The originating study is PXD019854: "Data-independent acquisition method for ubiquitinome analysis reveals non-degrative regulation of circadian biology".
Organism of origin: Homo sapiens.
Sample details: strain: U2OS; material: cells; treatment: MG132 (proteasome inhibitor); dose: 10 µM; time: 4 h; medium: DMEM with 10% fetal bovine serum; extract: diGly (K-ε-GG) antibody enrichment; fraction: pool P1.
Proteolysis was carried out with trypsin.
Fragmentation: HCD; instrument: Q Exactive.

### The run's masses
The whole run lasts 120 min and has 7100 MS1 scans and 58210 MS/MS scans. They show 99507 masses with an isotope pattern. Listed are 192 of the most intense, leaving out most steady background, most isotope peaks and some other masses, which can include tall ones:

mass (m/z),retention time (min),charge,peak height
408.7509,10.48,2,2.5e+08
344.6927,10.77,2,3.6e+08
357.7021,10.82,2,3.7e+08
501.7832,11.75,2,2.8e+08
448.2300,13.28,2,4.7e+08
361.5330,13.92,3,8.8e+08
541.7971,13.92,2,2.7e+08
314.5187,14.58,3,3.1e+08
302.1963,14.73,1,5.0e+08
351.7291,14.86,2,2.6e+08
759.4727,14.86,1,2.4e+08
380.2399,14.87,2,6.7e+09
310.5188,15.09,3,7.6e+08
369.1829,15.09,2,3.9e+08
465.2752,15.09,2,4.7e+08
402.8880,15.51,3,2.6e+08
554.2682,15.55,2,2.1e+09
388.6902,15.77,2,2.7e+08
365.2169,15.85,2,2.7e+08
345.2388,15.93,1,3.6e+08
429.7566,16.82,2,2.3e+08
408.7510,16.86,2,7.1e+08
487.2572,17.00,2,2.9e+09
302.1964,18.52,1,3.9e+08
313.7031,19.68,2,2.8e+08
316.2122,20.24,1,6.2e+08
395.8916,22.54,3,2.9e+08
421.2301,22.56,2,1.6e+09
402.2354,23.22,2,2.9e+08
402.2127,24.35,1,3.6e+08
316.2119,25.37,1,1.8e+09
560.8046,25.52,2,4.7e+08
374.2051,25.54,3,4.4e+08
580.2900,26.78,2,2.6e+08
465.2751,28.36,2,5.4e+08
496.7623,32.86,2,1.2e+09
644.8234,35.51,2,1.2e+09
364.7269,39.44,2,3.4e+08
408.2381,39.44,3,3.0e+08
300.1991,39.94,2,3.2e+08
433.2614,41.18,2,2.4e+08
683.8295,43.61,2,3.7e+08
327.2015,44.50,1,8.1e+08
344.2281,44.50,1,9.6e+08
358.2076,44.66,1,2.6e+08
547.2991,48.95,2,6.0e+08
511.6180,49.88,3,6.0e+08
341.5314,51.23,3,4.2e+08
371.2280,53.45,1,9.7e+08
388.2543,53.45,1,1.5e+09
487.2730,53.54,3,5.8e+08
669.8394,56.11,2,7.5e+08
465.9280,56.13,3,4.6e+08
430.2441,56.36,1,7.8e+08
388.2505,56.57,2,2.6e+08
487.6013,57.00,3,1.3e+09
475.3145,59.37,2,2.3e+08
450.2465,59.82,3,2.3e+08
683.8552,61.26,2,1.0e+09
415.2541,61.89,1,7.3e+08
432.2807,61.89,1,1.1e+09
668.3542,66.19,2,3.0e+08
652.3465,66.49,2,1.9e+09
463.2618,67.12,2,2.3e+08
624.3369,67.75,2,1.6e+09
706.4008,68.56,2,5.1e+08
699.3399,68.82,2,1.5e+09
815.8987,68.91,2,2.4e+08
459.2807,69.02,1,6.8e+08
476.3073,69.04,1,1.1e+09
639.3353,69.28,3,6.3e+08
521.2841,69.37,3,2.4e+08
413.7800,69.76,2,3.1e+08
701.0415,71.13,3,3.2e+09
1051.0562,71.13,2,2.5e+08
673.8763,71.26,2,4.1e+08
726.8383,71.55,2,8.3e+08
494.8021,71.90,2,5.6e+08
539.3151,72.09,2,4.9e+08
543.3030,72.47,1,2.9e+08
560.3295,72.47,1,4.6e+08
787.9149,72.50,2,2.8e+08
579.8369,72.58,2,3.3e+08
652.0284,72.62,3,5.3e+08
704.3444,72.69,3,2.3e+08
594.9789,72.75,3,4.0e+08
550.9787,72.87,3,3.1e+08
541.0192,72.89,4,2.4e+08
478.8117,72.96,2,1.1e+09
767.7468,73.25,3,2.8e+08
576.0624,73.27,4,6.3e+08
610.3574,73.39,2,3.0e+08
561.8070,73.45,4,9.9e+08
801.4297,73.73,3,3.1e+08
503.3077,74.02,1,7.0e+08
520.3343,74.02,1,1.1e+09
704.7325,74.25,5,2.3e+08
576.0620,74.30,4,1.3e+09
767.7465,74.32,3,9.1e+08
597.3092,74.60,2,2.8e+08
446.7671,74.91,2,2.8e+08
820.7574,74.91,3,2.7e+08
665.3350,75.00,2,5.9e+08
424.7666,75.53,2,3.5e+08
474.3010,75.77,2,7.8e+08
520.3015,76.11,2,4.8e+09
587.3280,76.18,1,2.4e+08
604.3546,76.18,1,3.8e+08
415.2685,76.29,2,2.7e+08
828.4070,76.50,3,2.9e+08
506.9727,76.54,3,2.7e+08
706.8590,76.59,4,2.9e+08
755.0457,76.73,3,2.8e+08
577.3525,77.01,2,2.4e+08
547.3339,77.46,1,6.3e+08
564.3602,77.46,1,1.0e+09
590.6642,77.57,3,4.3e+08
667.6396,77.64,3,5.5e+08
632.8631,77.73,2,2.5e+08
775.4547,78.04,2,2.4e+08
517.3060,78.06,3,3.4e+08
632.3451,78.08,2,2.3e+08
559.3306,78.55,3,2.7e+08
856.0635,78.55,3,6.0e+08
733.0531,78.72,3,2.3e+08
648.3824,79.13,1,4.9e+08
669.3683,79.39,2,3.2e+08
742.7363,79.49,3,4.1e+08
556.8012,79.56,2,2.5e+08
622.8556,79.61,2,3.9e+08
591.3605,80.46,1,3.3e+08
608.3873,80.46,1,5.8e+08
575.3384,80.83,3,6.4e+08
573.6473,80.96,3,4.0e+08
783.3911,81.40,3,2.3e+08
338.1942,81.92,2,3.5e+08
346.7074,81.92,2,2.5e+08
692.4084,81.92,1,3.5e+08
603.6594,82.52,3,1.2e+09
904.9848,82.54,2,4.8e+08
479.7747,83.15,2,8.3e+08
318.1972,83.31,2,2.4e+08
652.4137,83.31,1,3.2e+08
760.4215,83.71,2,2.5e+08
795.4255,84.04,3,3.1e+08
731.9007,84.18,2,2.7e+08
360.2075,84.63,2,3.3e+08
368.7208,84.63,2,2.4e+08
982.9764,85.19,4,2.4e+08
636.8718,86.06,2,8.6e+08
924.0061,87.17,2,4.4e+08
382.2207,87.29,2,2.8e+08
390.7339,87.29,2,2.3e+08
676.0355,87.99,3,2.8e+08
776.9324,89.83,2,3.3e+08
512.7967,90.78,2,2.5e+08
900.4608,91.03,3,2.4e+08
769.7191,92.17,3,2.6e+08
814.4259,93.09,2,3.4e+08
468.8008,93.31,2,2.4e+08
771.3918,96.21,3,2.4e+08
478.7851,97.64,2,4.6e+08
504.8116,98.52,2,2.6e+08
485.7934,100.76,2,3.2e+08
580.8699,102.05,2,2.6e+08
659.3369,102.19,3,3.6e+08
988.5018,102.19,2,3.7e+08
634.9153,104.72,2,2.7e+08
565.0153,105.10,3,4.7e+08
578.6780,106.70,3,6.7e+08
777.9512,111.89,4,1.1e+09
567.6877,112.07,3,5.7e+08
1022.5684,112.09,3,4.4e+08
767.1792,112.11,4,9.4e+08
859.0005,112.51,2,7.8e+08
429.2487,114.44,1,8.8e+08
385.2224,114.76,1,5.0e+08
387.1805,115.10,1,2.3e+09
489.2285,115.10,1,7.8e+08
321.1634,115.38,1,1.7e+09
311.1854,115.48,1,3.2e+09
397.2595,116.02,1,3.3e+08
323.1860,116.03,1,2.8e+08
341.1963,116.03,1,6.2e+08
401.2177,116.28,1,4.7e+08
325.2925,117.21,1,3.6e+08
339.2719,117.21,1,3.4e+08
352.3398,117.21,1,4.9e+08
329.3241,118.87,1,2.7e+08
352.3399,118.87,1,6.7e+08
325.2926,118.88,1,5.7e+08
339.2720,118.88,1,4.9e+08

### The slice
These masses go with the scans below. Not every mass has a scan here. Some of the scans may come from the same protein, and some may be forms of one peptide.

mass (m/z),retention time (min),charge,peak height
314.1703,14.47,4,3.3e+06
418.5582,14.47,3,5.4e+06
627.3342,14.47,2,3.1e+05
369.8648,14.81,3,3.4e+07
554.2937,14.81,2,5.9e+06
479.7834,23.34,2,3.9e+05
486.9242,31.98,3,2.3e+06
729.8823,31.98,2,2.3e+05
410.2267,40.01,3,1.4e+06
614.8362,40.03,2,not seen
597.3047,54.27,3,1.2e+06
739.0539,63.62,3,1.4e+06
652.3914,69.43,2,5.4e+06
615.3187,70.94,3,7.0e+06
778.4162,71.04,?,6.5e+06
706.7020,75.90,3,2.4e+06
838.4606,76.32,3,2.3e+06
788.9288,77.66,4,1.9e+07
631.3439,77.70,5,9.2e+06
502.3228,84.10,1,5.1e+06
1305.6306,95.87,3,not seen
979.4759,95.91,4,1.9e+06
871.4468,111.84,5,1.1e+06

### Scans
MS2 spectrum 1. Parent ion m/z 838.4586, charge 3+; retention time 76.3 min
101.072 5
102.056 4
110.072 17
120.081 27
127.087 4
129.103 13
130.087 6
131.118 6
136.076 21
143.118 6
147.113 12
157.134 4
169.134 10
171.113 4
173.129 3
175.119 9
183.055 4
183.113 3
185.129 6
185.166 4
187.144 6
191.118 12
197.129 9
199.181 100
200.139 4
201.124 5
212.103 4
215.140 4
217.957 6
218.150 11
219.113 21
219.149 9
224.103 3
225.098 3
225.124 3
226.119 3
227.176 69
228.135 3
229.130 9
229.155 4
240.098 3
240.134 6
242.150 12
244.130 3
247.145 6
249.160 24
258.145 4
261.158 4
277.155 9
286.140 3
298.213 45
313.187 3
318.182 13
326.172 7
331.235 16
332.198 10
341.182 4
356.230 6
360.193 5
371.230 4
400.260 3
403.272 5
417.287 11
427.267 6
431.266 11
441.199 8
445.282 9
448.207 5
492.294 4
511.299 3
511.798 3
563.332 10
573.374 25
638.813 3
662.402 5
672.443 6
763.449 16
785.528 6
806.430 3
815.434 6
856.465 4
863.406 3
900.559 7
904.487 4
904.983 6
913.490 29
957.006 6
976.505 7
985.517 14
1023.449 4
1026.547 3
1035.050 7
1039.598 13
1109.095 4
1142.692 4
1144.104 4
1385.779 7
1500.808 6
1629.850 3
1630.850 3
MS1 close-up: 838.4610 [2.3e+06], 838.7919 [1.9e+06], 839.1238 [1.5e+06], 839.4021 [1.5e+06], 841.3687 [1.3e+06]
Assignment: IIAFVGSPVEDNEK[GG]DLVK[GG]LAK (50%)
From: 26S proteasome non-ATPase regulatory subunit 4 (PSMD4, P55036), if the peptide is right
Annotated peaks: E immonium (102.056); F immonium (120.081); y1-H2O (129.103); y1-NH3 (130.087); y1 (147.113); IA-CO internal (157.134); PV-CO internal (169.134); IA internal (185.129); AF-CO internal (191.118); PV internal (197.129); a2 (199.181); y2-H2O (200.139); y2-NH3 (201.124); y2 (218.150); AF internal (219.113); FV-CO internal (219.149); VGS-H2O internal (226.119); b2 (227.176); VGS internal (244.130); FV internal (247.145); b3 (298.213); AFV internal (318.182); PVE internal (326.172); y3 (331.235); IAF internal (332.198); VGSP internal (341.182); K[GG]L internal (356.230); a4 (417.287); K[GG]LA internal (427.267); IAFV internal (431.266); PVED internal (441.199); b4 (445.282); y8-NH3++ (563.332); y4 (573.374); y5 (672.443); y6 (785.528); y12-H2O++ (806.430); y12++ (815.434); y7 (900.559); y14-H2O++ (904.487); y14-NH3++ (904.983); y14++ (913.490); y15++ (957.006); y16-H2O++ (976.505); y16++ (985.517); y17-NH3++ (1026.547); y17++ (1035.050); y8 (1142.692); y19++ (1144.104); y10 (1385.779); y11 (1500.808); y12 (1629.850); y12 isotope (1630.850)

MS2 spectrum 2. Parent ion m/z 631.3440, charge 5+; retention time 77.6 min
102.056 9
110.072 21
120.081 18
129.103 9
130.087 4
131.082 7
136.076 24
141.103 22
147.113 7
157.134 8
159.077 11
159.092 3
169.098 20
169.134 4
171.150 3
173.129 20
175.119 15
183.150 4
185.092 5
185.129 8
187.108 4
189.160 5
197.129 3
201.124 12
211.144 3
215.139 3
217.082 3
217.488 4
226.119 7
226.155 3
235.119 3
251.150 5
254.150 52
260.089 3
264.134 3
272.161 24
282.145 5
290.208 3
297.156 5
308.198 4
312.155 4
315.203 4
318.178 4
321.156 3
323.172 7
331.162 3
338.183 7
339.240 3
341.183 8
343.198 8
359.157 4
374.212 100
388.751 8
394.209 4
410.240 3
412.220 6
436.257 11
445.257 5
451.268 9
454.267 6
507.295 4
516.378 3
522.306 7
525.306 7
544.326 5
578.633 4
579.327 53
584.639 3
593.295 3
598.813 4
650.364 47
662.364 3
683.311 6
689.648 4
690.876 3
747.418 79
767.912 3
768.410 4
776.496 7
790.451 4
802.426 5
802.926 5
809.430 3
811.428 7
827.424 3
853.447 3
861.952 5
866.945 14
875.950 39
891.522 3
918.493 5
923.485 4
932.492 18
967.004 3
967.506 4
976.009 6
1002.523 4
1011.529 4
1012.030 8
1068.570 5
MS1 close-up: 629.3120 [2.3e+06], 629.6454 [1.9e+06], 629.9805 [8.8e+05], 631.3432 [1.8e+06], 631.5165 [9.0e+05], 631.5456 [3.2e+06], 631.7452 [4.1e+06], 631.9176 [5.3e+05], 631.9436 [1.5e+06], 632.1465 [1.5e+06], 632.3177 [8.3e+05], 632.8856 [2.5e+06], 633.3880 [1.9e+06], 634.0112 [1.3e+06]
Assignment: ASLASLPPLHVAK[GG]LSHEGPGSELPAGALYR (90%)
From: Dynactin subunit 1 (DCTN1, Q14203)
Annotated peaks: E immonium (102.056); H immonium (110.072); a2 (131.082); Y immonium (136.076); PA-CO internal (141.103); LA-CO internal (157.134); b2 (159.077); PA internal (169.098); SL-CO internal (173.129); y1 (175.119); LP-CO internal (183.150); LA internal (185.129); SL internal (201.124); LP internal (211.144); SE internal (217.082); PAG internal (226.119); LH internal (251.150); b3-H2O (254.150); b3 (272.161); PAGA internal (297.156); LPP internal (308.198); a4 (315.203); y2-NH3 (321.156); y2 (338.183); b4 (343.198); y7++ (374.212); PAGAL internal (410.240); b5-H2O (412.220); PPLH internal (445.257); y3 (451.268); y4 (522.306); b6-H2O (525.306); PPLHV internal (544.326); y5 (579.327); y6 (650.364); y7 (747.418); y21+++ (768.410)

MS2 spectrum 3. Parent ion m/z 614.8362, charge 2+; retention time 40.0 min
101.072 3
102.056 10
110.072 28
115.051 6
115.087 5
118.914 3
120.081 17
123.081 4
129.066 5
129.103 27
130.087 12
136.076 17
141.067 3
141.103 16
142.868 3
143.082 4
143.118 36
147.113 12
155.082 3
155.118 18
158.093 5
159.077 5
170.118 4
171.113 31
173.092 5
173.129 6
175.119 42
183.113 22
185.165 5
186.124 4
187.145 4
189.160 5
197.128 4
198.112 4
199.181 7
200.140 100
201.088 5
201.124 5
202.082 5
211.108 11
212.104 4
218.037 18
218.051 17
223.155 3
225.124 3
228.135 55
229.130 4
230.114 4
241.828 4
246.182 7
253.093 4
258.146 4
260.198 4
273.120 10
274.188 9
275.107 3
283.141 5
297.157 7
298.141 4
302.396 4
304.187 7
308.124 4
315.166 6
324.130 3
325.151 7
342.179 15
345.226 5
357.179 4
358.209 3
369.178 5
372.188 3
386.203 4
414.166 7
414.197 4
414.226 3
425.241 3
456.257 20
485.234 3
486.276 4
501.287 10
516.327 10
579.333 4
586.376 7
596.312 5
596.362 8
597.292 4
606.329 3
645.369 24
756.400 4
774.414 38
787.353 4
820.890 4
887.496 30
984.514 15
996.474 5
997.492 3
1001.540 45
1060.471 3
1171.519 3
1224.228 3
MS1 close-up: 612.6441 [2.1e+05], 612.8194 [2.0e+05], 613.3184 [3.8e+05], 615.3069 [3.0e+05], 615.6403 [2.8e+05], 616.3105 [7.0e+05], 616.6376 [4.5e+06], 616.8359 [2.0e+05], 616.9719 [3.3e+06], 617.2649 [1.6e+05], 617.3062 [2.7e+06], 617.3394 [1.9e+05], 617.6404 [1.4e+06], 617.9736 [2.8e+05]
Assignment: NLNLEEK[GG]VR (99%)
From: Dynactin subunit 1 (DCTN1, Q14203)
Annotated peaks: E immonium (102.056); y1-NH3 (158.093); y1 (175.119); a2 (200.140); b2-NH3 (211.108); b2 (228.135); y2 (274.188); b3-NH3 (325.151); b3 (342.179); NLE internal (357.179); EK[GG] internal (372.188); y3 (516.327); prec-NH3++ (606.329); y4 (645.369); y5-H2O (756.400); y5 (774.414); y6 (887.496); y7-NH3 (984.514); y7 (1001.540)

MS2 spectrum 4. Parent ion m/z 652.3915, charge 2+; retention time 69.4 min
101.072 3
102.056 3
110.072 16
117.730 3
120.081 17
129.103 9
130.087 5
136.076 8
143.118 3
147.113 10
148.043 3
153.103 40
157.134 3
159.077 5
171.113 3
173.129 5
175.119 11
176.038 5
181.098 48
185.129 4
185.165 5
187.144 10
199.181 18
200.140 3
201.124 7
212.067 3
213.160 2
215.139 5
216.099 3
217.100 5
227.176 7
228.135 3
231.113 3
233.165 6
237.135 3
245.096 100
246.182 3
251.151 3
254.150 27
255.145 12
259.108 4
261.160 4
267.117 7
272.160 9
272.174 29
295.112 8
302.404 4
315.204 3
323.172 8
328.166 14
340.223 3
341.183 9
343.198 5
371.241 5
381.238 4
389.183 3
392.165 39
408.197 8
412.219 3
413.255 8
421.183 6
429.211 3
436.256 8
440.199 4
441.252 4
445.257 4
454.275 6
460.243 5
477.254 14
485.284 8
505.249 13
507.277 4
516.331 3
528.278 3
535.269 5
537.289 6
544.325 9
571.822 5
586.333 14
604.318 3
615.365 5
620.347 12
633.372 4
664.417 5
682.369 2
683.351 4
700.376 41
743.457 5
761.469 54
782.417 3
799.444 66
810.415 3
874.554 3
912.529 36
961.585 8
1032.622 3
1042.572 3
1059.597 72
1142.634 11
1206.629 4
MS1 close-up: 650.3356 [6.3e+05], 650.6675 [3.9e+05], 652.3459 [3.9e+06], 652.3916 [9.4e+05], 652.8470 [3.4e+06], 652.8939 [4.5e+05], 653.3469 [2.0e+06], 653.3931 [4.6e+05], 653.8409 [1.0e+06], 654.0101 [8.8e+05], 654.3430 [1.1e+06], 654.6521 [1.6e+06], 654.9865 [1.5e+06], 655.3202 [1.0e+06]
Against scan 2, this peptide measures about 1848.92 Da lighter. Shared peaks include that scan's b2, b3 and b4.
Assignment: ASLASLPPLHVAK (99%)
From: Dynactin subunit 1 (DCTN1, Q14203)
Annotated peaks: H immonium (110.072); y1-H2O (129.103); y1-NH3 (130.087); y1 (147.113); b2 (159.077); y2-H2O (200.140); y2-NH3 (201.124); b3-H2O (254.150); b3 (272.160); a4 (315.204); b4 (343.198); y7++ (381.238); b5-H2O (412.219); y4 (454.275); b10-H2O++ (485.284); y6 (664.417); y7 (761.469); y8 (874.554); y9 (961.585); y10 (1032.622)
Likely also present: PM[Oxidation]FIVNTNVPR (2+, m/z 652.34): y1 (175.119); b2 (245.096); y2 (272.174); y3 (371.241); b3 (392.165); b4 (505.249); y5 (586.333); b5 (604.318); y6 (700.376); y7 (799.444); y8 (912.529); y9 (1059.597); y10 (1206.629)

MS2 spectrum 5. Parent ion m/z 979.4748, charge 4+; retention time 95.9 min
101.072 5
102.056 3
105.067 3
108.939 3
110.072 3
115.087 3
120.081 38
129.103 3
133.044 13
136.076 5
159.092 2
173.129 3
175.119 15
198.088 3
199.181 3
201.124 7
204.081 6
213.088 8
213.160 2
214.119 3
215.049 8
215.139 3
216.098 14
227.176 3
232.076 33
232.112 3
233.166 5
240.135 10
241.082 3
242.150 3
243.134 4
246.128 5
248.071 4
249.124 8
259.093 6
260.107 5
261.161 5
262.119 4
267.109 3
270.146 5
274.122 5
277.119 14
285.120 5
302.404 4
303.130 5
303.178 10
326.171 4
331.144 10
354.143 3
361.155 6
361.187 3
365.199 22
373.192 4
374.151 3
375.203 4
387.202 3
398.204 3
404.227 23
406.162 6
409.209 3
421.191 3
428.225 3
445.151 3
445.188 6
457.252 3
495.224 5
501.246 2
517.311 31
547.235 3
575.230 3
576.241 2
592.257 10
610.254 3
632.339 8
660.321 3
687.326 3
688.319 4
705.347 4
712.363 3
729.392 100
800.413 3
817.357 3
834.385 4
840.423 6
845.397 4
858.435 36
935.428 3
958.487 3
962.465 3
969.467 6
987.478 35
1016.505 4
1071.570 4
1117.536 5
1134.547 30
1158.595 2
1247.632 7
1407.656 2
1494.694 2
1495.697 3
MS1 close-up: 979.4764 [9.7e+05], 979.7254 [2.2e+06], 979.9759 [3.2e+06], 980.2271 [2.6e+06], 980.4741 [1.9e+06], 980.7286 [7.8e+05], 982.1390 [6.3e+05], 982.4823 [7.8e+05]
Assignment: AC[Carbamidomethyl]VNFLETSLSAK[GG]NAC[Carbamidomethyl]VLLSQSC[Carbamidomethyl]LFEEPDLTQR (99%)
From: BTB/POZ domain-containing protein 3 (BTBD3, Q9Y2F9)
Annotated peaks: Q immonium (101.072); E immonium (102.056); F immonium (120.081); C(cam) immonium (133.044); SL-CO internal (173.129); y1 (175.119); SQ-H2O internal (198.088); LL-CO internal (199.181); SL internal (201.124); a2 (204.081); PD internal (213.088); VL internal (213.160); VN internal (214.119); LT internal (215.139); SQ internal (216.098); LL internal (227.176); b2 (232.076); C[Carbamidomethyl]V-CO internal (232.112); FL-CO internal (233.166); EE-H2O internal (241.082); LE internal (243.134); C[Carbamidomethyl]L-CO internal (246.128); SC[Carbamidomethyl] internal (248.071); FE-CO internal (249.124); EE internal (259.093); C[Carbamidomethyl]V internal (260.107); FL internal (261.161); NF internal (262.119); C[Carbamidomethyl]L internal (274.122); FE internal (277.119); SQS-H2O internal (285.120); SQS internal (303.130); y2 (303.178); PDL internal (326.171); b3 (331.144); SC[Carbamidomethyl]L internal (361.155); VNF internal (361.187); y6++ (365.199); C[Carbamidomethyl]VL internal (373.192); C[Carbamidomethyl]VN internal (374.151); NFL internal (375.203); y3-NH3 (387.202); y3 (404.227); FEE internal (406.162); C[Carbamidomethyl]LF internal (421.191); AK[GG]N internal (428.225); b4 (445.188); y4 (517.311); b5-NH3 (575.230); b5 (592.257); y5 (632.339); b6-H2O (687.326); b6-NH3 (688.319); b6 (705.347); y6-NH3 (712.363); y6 (729.392); b7-NH3 (817.357); b7 (834.385); y7-H2O (840.423); y7 (858.435); b8 (935.428); y8-H2O (969.467); y8 (987.478); b10-H2O (1117.536); y9 (1134.547); y10 (1247.632); y11 (1407.656); y12 (1494.694); y12 isotope (1495.697)

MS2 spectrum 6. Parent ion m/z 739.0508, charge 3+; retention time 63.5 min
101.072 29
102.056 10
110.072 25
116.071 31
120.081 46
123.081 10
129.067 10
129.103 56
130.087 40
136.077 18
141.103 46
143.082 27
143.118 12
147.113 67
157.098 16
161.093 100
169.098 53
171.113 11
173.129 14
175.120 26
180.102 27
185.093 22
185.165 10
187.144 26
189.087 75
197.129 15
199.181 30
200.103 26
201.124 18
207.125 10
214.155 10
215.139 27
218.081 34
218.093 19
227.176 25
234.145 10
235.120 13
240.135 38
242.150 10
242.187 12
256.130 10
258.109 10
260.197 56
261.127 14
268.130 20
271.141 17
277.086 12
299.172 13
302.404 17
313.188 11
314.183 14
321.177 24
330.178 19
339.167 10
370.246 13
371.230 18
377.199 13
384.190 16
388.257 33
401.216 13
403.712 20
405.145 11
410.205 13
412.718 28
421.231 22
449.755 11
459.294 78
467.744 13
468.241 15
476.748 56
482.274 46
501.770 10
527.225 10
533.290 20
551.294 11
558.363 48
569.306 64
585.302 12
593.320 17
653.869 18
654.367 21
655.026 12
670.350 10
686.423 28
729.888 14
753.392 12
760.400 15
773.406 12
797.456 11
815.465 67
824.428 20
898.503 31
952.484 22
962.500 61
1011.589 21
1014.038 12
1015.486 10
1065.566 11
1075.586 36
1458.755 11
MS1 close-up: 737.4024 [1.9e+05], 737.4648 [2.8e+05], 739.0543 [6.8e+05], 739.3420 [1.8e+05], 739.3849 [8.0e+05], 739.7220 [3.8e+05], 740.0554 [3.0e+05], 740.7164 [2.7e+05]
Assignment: TSPAAK[GG]SPSAQLM[Oxidation]EQVAQLK (99%)
From: Dynactin subunit 1 (DCTN1, Q14203)
Annotated peaks: Q immonium (101.072); E immonium (102.056); y1-H2O (129.103); y1-NH3 (130.087); y1 (147.113); a2 (161.093); b2 (189.087); PAA internal (240.135); y2-H2O (242.187); SPA internal (256.130); y2 (260.197); b3-H2O (268.130); QVA internal (299.172); AQL internal (313.188); b4-H2O (339.167); y3-H2O (370.246); y3-NH3 (371.230); PSAQ internal (384.190); y3 (388.257); AK[GG]S internal (401.216); M[Oxidation]EQ internal (405.145); b5-H2O (410.205); y4 (459.294); PAAK[GG] internal (482.274); y5 (558.363); PAAK[GG]S internal (569.306); y10-H2O++ (593.320); b6 (670.350); y6 (686.423); y13++ (729.888); y14++ (773.406); y7-H2O (797.456); y7 (815.465); y8-CH4SO (898.503); y8 (962.500); y9-CH4SO (1011.589); y18++ (1014.038); y9 (1075.586); y13 (1458.755)

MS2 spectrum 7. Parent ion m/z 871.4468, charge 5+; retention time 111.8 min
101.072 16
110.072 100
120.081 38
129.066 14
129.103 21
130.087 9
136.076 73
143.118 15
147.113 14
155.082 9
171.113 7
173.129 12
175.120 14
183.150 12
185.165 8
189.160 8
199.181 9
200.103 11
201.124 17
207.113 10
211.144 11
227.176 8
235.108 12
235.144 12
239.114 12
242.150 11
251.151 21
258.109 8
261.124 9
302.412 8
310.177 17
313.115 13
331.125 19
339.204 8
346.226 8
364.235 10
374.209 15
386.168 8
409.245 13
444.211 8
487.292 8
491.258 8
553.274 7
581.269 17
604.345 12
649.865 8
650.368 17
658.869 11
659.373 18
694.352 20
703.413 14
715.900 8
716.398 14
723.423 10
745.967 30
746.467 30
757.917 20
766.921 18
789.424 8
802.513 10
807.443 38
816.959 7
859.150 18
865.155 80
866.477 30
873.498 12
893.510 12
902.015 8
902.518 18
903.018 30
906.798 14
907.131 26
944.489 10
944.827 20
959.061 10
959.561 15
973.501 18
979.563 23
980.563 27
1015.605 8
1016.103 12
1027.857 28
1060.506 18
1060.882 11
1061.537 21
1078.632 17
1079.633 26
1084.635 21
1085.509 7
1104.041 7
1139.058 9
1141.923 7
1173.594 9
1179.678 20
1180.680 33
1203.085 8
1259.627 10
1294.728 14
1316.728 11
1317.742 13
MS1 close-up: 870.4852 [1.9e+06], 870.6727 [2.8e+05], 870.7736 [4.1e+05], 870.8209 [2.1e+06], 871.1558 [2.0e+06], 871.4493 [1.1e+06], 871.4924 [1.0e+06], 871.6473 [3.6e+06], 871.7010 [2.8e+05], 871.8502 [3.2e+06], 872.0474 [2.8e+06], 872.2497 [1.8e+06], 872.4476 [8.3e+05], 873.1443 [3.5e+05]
Assignment: GAAGEQLSFAAGLVYSLSLLQATLHRYEHALSQC[Carbamidomethyl]SVDVYK (90%)
From: Dynactin subunit 1 (DCTN1, Q14203)
Annotated peaks: a2 (101.072); H immonium (110.072); F immonium (120.081); b2 (129.066); y1-H2O (129.103); y1-NH3 (130.087); Y immonium (136.076); y1 (147.113); b3 (200.103); b4-H2O (239.114); AGL internal (242.150); AGE internal (258.109); y2 (310.177); b5 (386.168); y3 (409.245); y23+++ (906.798); y23+++ isotope (907.131); y24+++ (944.489); y24+++ isotope (944.827); y25+++ (973.501); y26+++ (1027.857); b12 (1060.506); y27+++ (1060.882); y9 (1085.509); y19++ (1139.058); b13 (1173.594); y20++ (1203.085); y21++ (1259.627)
Likely also present: ESNIHLIPYIIHTVLYVLNTTR (3+, m/z 870.49): y1 (175.120); b3 (331.125); b4 (444.211); y4 (491.258); b5 (581.269); y5 (604.345); b6 (694.352); y6 (703.413); b7 (807.443); y7 (866.477); y8 (979.563); y9 (1078.632); y10 (1179.678); y11 (1316.728)

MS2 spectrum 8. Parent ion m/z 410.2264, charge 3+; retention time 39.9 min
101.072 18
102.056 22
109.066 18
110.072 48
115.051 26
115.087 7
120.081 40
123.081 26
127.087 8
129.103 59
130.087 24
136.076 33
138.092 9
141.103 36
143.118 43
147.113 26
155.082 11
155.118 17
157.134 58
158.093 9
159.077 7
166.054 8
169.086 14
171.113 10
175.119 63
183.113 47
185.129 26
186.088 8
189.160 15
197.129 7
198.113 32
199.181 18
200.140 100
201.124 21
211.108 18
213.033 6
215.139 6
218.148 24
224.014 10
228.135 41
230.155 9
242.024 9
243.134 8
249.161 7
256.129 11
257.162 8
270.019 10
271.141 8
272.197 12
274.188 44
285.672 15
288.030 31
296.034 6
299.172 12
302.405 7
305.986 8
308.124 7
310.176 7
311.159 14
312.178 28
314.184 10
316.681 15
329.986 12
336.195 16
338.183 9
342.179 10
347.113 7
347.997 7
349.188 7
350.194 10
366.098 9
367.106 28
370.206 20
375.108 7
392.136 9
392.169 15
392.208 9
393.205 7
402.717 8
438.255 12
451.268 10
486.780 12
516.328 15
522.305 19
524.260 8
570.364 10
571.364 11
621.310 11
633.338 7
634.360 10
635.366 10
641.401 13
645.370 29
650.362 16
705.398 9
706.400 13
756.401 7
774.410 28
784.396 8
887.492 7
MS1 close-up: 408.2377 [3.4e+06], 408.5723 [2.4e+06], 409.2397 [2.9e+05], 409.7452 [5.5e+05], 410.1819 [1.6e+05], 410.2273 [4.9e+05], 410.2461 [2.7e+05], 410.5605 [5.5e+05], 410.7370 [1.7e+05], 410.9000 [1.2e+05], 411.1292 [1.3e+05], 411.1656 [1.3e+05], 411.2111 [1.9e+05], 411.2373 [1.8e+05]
The same neutral mass as scan 3, at another charge and at about the same time. Shared peaks include that scan's b2, b3, y1, y2, y3, y4, y5 and y6.
Assignment: NLNLEEK[GG]VR (99%)
From: Dynactin subunit 1 (DCTN1, Q14203)
Annotated peaks: E immonium (102.056); y1-NH3 (158.093); y1 (175.119); a2 (200.140); b2-NH3 (211.108); b2 (228.135); y2-NH3 (257.162); y2 (274.188); a3 (314.184); b3 (342.179); y3 (516.328); y4 (645.370); y5-H2O (756.401); y5 (774.410); y6 (887.492)

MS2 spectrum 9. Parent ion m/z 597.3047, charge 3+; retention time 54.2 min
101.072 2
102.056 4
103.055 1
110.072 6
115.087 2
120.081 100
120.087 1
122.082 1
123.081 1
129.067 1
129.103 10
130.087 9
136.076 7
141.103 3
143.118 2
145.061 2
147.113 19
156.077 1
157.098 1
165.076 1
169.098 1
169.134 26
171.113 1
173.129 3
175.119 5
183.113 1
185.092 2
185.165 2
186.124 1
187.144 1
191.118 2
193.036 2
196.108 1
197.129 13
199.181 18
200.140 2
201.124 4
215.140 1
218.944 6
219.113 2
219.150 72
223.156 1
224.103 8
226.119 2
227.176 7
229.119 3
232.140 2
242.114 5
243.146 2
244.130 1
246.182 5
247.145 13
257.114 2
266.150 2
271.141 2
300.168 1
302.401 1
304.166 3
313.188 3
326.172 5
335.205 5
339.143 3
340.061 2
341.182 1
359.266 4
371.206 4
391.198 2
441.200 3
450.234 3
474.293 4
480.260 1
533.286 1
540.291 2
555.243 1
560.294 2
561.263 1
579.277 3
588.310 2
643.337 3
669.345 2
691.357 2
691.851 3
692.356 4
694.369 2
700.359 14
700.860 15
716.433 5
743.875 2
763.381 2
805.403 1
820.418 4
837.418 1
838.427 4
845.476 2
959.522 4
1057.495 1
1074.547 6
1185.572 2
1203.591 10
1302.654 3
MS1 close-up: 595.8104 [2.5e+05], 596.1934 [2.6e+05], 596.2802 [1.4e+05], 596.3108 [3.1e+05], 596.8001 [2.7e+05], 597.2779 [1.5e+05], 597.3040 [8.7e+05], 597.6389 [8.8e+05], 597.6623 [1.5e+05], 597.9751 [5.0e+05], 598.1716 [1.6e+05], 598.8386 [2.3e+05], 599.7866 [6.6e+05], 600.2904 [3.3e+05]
Assignment: FVGSPVEDNEK[GG]DLVK (99%)
From: 26S proteasome non-ATPase regulatory subunit 4 (PSMD4, P55036)
Annotated peaks: E immonium (102.056); F immonium (120.081); y1-H2O (129.103); y1-NH3 (130.087); GS internal (145.061); y1 (147.113); VG internal (157.098); PV-CO internal (169.134); SP internal (185.092); PV internal (197.129); VE-CO internal (201.124); a2 (219.150); GSP-H2O internal (224.103); VGS-H2O internal (226.119); VE internal (229.119); GSP internal (242.114); VGS internal (244.130); y2 (246.182); b2 (247.145); b3 (304.166); PVE internal (326.172); VGSP internal (341.182); y3 (359.266); b4 (391.198); PVED internal (441.200); y4 (474.293); y7++ (480.260); PVEDN internal (555.243); y11-H2O++ (691.357); y11-NH3++ (691.851); y11-NH3++ isotope (692.356); y11++ (700.359); y11++ isotope (700.860); y5 (716.433); y12++ (743.875); y13-H2O++ (763.381); y6 (845.476); y7 (959.522); y8 (1074.547); y9-H2O (1185.572); y9 (1203.591); y10 (1302.654)

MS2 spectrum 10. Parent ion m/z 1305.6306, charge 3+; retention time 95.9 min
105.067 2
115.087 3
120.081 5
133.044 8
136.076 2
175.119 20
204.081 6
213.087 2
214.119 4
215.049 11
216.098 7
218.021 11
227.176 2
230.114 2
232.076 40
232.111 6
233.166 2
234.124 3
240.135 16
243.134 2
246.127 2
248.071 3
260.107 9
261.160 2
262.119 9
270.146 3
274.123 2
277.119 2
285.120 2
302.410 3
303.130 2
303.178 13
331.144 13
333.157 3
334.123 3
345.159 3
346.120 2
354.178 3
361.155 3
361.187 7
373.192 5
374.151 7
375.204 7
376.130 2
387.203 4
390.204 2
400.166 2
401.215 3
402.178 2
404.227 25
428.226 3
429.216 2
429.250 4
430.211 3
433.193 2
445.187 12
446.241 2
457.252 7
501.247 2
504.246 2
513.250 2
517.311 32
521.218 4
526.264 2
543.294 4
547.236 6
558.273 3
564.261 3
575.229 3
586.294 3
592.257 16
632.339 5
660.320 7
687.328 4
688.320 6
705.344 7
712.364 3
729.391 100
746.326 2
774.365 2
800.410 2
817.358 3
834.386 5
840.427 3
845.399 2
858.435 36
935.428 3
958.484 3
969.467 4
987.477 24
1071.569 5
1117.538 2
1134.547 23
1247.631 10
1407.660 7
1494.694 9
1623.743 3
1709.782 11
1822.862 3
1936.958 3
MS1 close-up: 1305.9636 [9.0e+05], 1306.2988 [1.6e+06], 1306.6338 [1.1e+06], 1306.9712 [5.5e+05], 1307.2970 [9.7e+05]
Same neutral mass as scan 5, in a different charge state and at about the same time. Shared peaks include scan 5's y5, y6, y7, y8, y9, y10, y11 and y12.
Assignment: AC[Carbamidomethyl]VNFLETSLSAK[GG]NAC[Carbamidomethyl]VLLSQSC[Carbamidomethyl]LFEEPDLTQR (99%)
From: BTB/POZ domain-containing protein 3 (BTBD3, Q9Y2F9)
Annotated peaks: F immonium (120.081); C(cam) immonium (133.044); y1 (175.119); a2 (204.081); PD internal (213.087); VN internal (214.119); SQ internal (216.098); LL internal (227.176); TQ internal (230.114); b2 (232.076); C[Carbamidomethyl]V-CO internal (232.111); FL-CO internal (233.166); NF-CO internal (234.124); LE internal (243.134); C[Carbamidomethyl]L-CO internal (246.127); SC[Carbamidomethyl] internal (248.071); C[Carbamidomethyl]V internal (260.107); FL internal (261.160); NF internal (262.119); C[Carbamidomethyl]L internal (274.123); FE internal (277.119); SQS-H2O internal (285.120); SQS internal (303.130); y2 (303.178); b3 (331.144); NAC[Carbamidomethyl] internal (346.120); SC[Carbamidomethyl]L internal (361.155); VNF internal (361.187); C[Carbamidomethyl]VL internal (373.192); C[Carbamidomethyl]VN internal (374.151); NFL internal (375.204); QSC[Carbamidomethyl] internal (376.130); y3-NH3 (387.203); FLE internal (390.204); SAK[GG] internal (401.215); y3 (404.227); AK[GG]N internal (428.226); b4 (445.187); NFLE internal (504.246); y4 (517.311); C[Carbamidomethyl]VNF internal (521.218); a5 (564.261); b5-NH3 (575.229); b5 (592.257); y5 (632.339); b6-H2O (687.328); b6-NH3 (688.320); b6 (705.344); y6-NH3 (712.364); y6 (729.391); b7-NH3 (817.358); b7 (834.386); y7-H2O (840.427); y7 (858.435); b8 (935.428); y8-H2O (969.467); y8 (987.477); b10-H2O (1117.538); y9 (1134.547); y10 (1247.631); y11 (1407.660); y12 (1494.694); y14 (1709.782); y15 (1822.862)

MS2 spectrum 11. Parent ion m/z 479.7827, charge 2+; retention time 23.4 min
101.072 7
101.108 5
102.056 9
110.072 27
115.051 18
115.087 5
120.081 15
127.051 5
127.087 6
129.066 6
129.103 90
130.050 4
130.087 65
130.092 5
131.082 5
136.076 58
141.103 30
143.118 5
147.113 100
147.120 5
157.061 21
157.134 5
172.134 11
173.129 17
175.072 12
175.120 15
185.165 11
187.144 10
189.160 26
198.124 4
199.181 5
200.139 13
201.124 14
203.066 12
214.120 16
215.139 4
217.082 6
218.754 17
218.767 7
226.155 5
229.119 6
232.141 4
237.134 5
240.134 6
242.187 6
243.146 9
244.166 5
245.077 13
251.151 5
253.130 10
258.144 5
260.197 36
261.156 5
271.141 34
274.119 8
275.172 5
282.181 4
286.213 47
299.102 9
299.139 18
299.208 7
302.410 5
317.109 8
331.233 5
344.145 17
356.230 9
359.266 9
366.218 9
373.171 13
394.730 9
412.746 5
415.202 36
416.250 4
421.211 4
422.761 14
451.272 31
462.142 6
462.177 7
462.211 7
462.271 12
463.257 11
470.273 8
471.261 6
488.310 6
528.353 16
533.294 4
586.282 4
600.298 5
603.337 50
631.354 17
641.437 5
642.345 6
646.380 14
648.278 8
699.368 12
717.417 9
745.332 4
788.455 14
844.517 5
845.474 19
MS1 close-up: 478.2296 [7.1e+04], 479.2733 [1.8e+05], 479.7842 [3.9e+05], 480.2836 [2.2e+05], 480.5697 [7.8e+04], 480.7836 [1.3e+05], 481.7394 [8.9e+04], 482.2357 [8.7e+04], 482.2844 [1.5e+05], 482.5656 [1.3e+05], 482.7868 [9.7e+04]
Assignment: LK[GG]DEVLK (99%)
From: Dynactin subunit 1 (DCTN1, Q14203) (or a close relative)
Annotated peaks: K immonium (101.108); E immonium (102.056); y1-H2O (129.103); y1-NH3 (130.087); y1 (147.113); y2-H2O (242.187); y2 (260.197); DEV internal (344.145); b2 (356.230); y3 (359.266); b3 (471.261); y4 (488.310); K[GG]DEV internal (586.282); b4 (600.298); y5 (603.337); b5 (699.368); y6 (845.474)

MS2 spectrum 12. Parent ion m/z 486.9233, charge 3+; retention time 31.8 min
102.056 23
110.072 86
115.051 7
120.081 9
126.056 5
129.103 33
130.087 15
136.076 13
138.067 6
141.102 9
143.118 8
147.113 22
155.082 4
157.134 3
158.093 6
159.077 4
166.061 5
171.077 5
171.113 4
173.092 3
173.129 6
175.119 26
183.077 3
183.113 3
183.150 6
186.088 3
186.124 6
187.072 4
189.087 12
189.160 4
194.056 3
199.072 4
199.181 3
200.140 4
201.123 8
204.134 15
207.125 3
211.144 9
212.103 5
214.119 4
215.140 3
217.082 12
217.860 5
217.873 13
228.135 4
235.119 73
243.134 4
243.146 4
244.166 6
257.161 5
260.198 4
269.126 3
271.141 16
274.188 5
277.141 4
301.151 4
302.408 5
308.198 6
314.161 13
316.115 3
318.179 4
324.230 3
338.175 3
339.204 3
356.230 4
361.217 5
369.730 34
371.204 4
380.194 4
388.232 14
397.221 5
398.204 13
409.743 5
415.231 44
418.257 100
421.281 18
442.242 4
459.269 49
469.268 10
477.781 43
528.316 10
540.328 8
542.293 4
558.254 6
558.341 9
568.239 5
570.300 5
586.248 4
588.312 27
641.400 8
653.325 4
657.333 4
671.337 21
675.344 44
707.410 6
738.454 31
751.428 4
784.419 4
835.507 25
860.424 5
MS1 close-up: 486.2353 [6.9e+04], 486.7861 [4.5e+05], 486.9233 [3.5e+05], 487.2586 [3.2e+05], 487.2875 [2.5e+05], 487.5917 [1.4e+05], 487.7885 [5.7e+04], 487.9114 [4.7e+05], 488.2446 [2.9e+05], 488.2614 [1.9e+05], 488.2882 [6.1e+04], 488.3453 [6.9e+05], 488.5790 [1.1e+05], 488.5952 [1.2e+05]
Assignment: IK[GG]GEELSEANVR (99%)
From: Dynactin subunit 1 (DCTN1, Q14203)
Annotated peaks: E immonium (102.056); y1-NH3 (158.093); y1 (175.119); y2-NH3 (257.161); y2 (274.188); y6++ (338.175); b2-NH3 (339.204); b2 (356.230); y3-NH3 (371.204); y3 (388.232); y4-NH3 (442.242); y4 (459.269); b4 (542.293); y5-H2O (570.300); y5 (588.312); b5-H2O (653.325); y6-H2O (657.333); b5 (671.337); y6 (675.344); b6 (784.419)
Likely also present: HPPLLPNGK (2+, m/z 486.79): y1 (147.113); y2 (204.134); b2 (235.119); y3 (318.179); y4 (415.231); y5 (528.316); b5 (558.341); y6 (641.400); y7 (738.454); y8 (835.507)

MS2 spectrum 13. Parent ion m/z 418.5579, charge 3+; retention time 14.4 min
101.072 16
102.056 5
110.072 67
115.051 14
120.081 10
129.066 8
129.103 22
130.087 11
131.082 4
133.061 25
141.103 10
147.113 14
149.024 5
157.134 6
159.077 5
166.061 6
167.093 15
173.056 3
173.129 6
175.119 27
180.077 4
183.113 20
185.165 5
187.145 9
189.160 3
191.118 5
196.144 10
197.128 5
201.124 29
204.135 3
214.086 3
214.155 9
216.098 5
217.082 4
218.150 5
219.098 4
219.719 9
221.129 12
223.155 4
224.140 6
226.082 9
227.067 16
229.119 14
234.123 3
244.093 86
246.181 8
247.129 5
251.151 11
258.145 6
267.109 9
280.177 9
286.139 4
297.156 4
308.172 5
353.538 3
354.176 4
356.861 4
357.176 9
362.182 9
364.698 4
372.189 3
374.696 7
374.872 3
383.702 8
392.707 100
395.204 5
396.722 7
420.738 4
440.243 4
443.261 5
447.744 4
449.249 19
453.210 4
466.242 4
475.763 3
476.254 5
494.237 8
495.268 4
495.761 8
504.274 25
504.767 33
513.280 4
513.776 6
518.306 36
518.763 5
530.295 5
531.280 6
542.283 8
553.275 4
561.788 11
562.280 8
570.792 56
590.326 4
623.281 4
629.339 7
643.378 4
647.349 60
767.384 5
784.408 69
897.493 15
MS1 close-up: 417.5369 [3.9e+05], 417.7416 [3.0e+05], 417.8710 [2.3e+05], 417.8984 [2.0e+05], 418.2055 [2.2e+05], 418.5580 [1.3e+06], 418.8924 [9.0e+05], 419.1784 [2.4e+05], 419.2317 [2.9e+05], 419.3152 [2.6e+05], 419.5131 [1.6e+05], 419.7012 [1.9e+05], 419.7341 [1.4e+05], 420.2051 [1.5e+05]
Assignment: LDQIHETK[GG]R (99%)
From: Rab-like protein 3 (RABL3, Q5HYI8)
Annotated peaks: Q immonium (101.072); E immonium (102.056); H immonium (110.072); y1 (175.119); a2 (201.124); DQ-CO internal (216.098); IH-CO internal (223.155); b2 (229.119); DQ internal (244.093); IH internal (251.151); HE internal (267.109); b3 (357.176); y5-H2O++ (383.702); y5++ (392.707); y6-H2O++ (440.243); y6++ (449.249); DQIH internal (494.237); y7-H2O++ (504.274); y7-NH3++ (504.767); y7++ (513.280); y3 (518.306); y8-H2O++ (561.788); y8-NH3++ (562.280); y8++ (570.792); y4-H2O (629.339); y4 (647.349); y5-NH3 (767.384); y5 (784.408); y6 (897.493)

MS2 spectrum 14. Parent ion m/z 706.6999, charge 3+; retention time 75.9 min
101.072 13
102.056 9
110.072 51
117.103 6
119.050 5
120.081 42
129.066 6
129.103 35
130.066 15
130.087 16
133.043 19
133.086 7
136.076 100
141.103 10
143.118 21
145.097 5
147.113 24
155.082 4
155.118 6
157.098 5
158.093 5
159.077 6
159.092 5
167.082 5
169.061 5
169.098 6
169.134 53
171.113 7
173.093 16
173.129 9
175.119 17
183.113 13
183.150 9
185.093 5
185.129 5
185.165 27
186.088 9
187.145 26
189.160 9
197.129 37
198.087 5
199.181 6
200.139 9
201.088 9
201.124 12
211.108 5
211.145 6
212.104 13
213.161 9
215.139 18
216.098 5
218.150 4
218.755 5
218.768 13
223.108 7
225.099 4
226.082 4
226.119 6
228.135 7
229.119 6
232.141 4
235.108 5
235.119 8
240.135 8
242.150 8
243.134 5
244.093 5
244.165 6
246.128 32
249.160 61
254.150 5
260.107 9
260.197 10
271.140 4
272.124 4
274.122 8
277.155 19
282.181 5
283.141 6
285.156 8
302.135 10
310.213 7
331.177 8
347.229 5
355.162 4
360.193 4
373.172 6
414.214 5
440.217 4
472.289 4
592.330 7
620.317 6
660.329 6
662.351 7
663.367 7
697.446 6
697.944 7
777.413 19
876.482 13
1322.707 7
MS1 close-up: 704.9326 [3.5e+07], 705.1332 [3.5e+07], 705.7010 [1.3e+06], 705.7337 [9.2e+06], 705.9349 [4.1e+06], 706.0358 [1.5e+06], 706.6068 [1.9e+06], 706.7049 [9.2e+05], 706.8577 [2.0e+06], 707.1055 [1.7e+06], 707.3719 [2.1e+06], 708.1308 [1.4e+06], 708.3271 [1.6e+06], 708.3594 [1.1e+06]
Assignment: YLTAEAFGFK[GG]VNASASSLK (99%)
From: Fascin (FSCN1, Q16658)
Annotated peaks: E immonium (102.056); F immonium (120.081); y1-H2O (129.103); y1-NH3 (130.087); Y immonium (136.076); y1 (147.113); a2 (249.160); y2 (260.197); AEA internal (272.124); b2 (277.155); VNA internal (285.156); TAE internal (302.135); y3 (347.229); b3-H2O (360.193); TAEA internal (373.172); y6 (592.330); y7 (663.367); y8 (777.413); y9 (876.482); y12 (1322.707)

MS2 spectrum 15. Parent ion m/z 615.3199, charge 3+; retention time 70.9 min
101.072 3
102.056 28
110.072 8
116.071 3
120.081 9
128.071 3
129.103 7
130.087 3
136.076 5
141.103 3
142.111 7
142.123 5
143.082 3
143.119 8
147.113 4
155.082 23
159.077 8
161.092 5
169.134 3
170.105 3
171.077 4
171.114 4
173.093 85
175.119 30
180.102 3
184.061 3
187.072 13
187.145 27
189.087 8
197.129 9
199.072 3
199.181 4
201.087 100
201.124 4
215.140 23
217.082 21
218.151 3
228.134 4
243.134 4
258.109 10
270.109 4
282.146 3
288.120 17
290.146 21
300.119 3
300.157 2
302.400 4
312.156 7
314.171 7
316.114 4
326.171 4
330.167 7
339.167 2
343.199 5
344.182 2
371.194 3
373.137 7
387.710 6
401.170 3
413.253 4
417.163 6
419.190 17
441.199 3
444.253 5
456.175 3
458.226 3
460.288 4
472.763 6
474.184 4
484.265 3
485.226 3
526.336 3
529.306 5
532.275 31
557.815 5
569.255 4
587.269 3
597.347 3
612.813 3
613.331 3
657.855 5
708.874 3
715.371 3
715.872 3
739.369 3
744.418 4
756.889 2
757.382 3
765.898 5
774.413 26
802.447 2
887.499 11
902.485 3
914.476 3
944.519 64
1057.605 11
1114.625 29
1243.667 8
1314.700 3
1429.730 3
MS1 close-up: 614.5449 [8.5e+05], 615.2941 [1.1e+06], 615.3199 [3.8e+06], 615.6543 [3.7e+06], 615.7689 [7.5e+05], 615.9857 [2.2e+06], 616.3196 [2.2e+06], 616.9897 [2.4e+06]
Assignment: AEITDAEGLGLK[GG]LEDR (99%)
From: Dynactin subunit 1 (DCTN1, Q14203)
Annotated peaks: E immonium (102.056); GL-CO internal (143.119); DA-CO internal (159.077); GL internal (171.114); a2 (173.093); y1 (175.119); DA internal (187.072); IT-CO internal (187.145); TD-CO internal (189.087); IT-H2O internal (197.129); TD-H2O internal (199.072); b2 (201.087); IT internal (215.140); TD internal (217.082); GLG internal (228.134); EI internal (243.134); AEG internal (258.109); TDA-H2O internal (270.109); EGL-H2O internal (282.146); TDA internal (288.120); y2 (290.146); EGL internal (300.157); ITD-H2O internal (312.156); b3 (314.171); DAE internal (316.114); EIT-H2O internal (326.171); ITD internal (330.167); EIT internal (344.182); AEGL internal (371.194); DAEG internal (373.137); y5++ (387.710); GLK[GG] internal (413.253); TDAE internal (417.163); y3 (419.190); y6++ (444.253); y7++ (472.763); LGLK[GG] internal (526.336); y8++ (529.306); y4 (532.275); y9++ (557.815); y10-H2O++ (613.331); y11++ (657.855); y12++ (715.371); y12++ isotope (715.872); y13-H2O++ (756.889); y5-NH3 (757.382); y13++ (765.898); y5 (774.413); y6 (887.499); y7 (944.519); y8 (1057.605); y9 (1114.625); y10 (1243.667); y11 (1314.700); y12 (1429.730)

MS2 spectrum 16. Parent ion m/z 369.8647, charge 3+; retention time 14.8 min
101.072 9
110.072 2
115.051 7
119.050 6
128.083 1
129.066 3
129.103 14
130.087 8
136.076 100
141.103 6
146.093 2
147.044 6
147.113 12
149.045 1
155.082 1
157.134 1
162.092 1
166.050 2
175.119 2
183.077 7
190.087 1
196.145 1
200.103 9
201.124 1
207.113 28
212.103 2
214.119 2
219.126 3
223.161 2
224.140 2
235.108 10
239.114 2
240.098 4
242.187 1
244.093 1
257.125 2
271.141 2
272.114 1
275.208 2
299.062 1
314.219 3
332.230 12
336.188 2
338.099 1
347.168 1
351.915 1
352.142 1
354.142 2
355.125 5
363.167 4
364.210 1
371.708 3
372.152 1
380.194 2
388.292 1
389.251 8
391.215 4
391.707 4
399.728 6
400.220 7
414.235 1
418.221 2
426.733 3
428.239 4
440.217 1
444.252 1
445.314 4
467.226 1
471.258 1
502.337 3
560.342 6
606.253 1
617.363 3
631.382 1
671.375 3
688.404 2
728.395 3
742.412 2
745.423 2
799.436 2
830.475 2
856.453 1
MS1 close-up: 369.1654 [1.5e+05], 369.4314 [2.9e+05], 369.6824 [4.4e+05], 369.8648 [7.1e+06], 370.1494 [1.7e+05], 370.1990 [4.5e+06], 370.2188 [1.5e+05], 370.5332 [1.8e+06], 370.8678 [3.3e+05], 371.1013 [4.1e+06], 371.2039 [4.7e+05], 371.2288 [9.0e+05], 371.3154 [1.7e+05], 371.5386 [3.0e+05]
Assignment: YAQQDLK[GG]K (99%)
From: Tetraspanin-4 (TSPAN4, O14817)
Annotated peaks: Q immonium (101.072); y1-H2O (129.103); y1-NH3 (130.087); Y immonium (136.076); y1 (147.113); AQ internal (200.103); a2 (207.113); b2 (235.108); QD internal (244.093); QQ internal (257.125); b3 (363.167); y5-H2O++ (364.210); QQD internal (372.152); y2 (389.251); y6-H2O++ (428.239); DLK[GG] internal (471.258); y3 (502.337); b5 (606.253); y4 (617.363); y5-NH3 (728.395); y5 (745.423); y6-NH3 (856.453)

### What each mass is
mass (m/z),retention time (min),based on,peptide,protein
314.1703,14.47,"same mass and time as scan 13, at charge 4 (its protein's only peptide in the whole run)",LDQIHETK[GG]R,RABL3 (rests on one peptide)
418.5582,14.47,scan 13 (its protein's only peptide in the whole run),LDQIHETK[GG]R,RABL3 (rests on one peptide)
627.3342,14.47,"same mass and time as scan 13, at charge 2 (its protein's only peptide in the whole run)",LDQIHETK[GG]R,RABL3 (rests on one peptide)
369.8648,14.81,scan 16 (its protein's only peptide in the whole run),YAQQDLK[GG]K,TSPAN4 (rests on one peptide)
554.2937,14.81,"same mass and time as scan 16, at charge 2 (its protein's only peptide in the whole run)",YAQQDLK[GG]K,TSPAN4 (rests on one peptide)
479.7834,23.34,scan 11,LK[GG]DEVLK,DCTN1 (or a close relative)
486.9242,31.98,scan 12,IK[GG]GEELSEANVR,DCTN1
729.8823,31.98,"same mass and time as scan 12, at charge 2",IK[GG]GEELSEANVR,DCTN1
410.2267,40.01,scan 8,NLNLEEK[GG]VR,DCTN1
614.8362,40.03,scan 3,NLNLEEK[GG]VR,DCTN1
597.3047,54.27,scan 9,FVGSPVEDNEK[GG]DLVK,PSMD4
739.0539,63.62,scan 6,TSPAAK[GG]SPSAQLM[Oxidation]EQVAQLK,DCTN1
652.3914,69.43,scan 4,ASLASLPPLHVAK,DCTN1
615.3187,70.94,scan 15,AEITDAEGLGLK[GG]LEDR,DCTN1
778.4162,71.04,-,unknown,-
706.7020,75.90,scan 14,YLTAEAFGFK[GG]VNASASSLK,FSCN1
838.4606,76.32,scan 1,IIAFVGSPVEDNEK[GG]DLVK[GG]LAK (uncertain),"PSMD4, if the peptide is right"
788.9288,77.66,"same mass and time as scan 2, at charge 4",ASLASLPPLHVAK[GG]LSHEGPGSELPAGALYR,DCTN1
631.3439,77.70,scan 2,ASLASLPPLHVAK[GG]LSHEGPGSELPAGALYR,DCTN1
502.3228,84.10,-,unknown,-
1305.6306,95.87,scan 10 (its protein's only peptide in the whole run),AC[Carbamidomethyl]VNFLETSLSAK[GG]NAC[Carbamidomethyl]VLLSQSC[Carbamidomethyl]LFEEPDLTQR,BTBD3 (rests on one peptide)
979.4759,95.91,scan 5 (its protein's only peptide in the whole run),AC[Carbamidomethyl]VNFLETSLSAK[GG]NAC[Carbamidomethyl]VLLSQSC[Carbamidomethyl]LFEEPDLTQR,BTBD3 (rests on one peptide)
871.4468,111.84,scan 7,GAAGEQLSFAAGLVYSLSLLQATLHRYEHALSQC[Carbamidomethyl]SVDVYK,DCTN1

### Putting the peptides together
- Scans 2, 3, 4, 6, 7, 8, 11, 12 and 15: 8 peptides of Dynactin subunit 1 (DCTN1, Q14203). These scans cover residues 447-455, 644-683, 933-948, 961-972, 1121-1150, 1174-1193 and 1202-1208 of its 1278 residues. 1 of the peptides could also come from a close relative.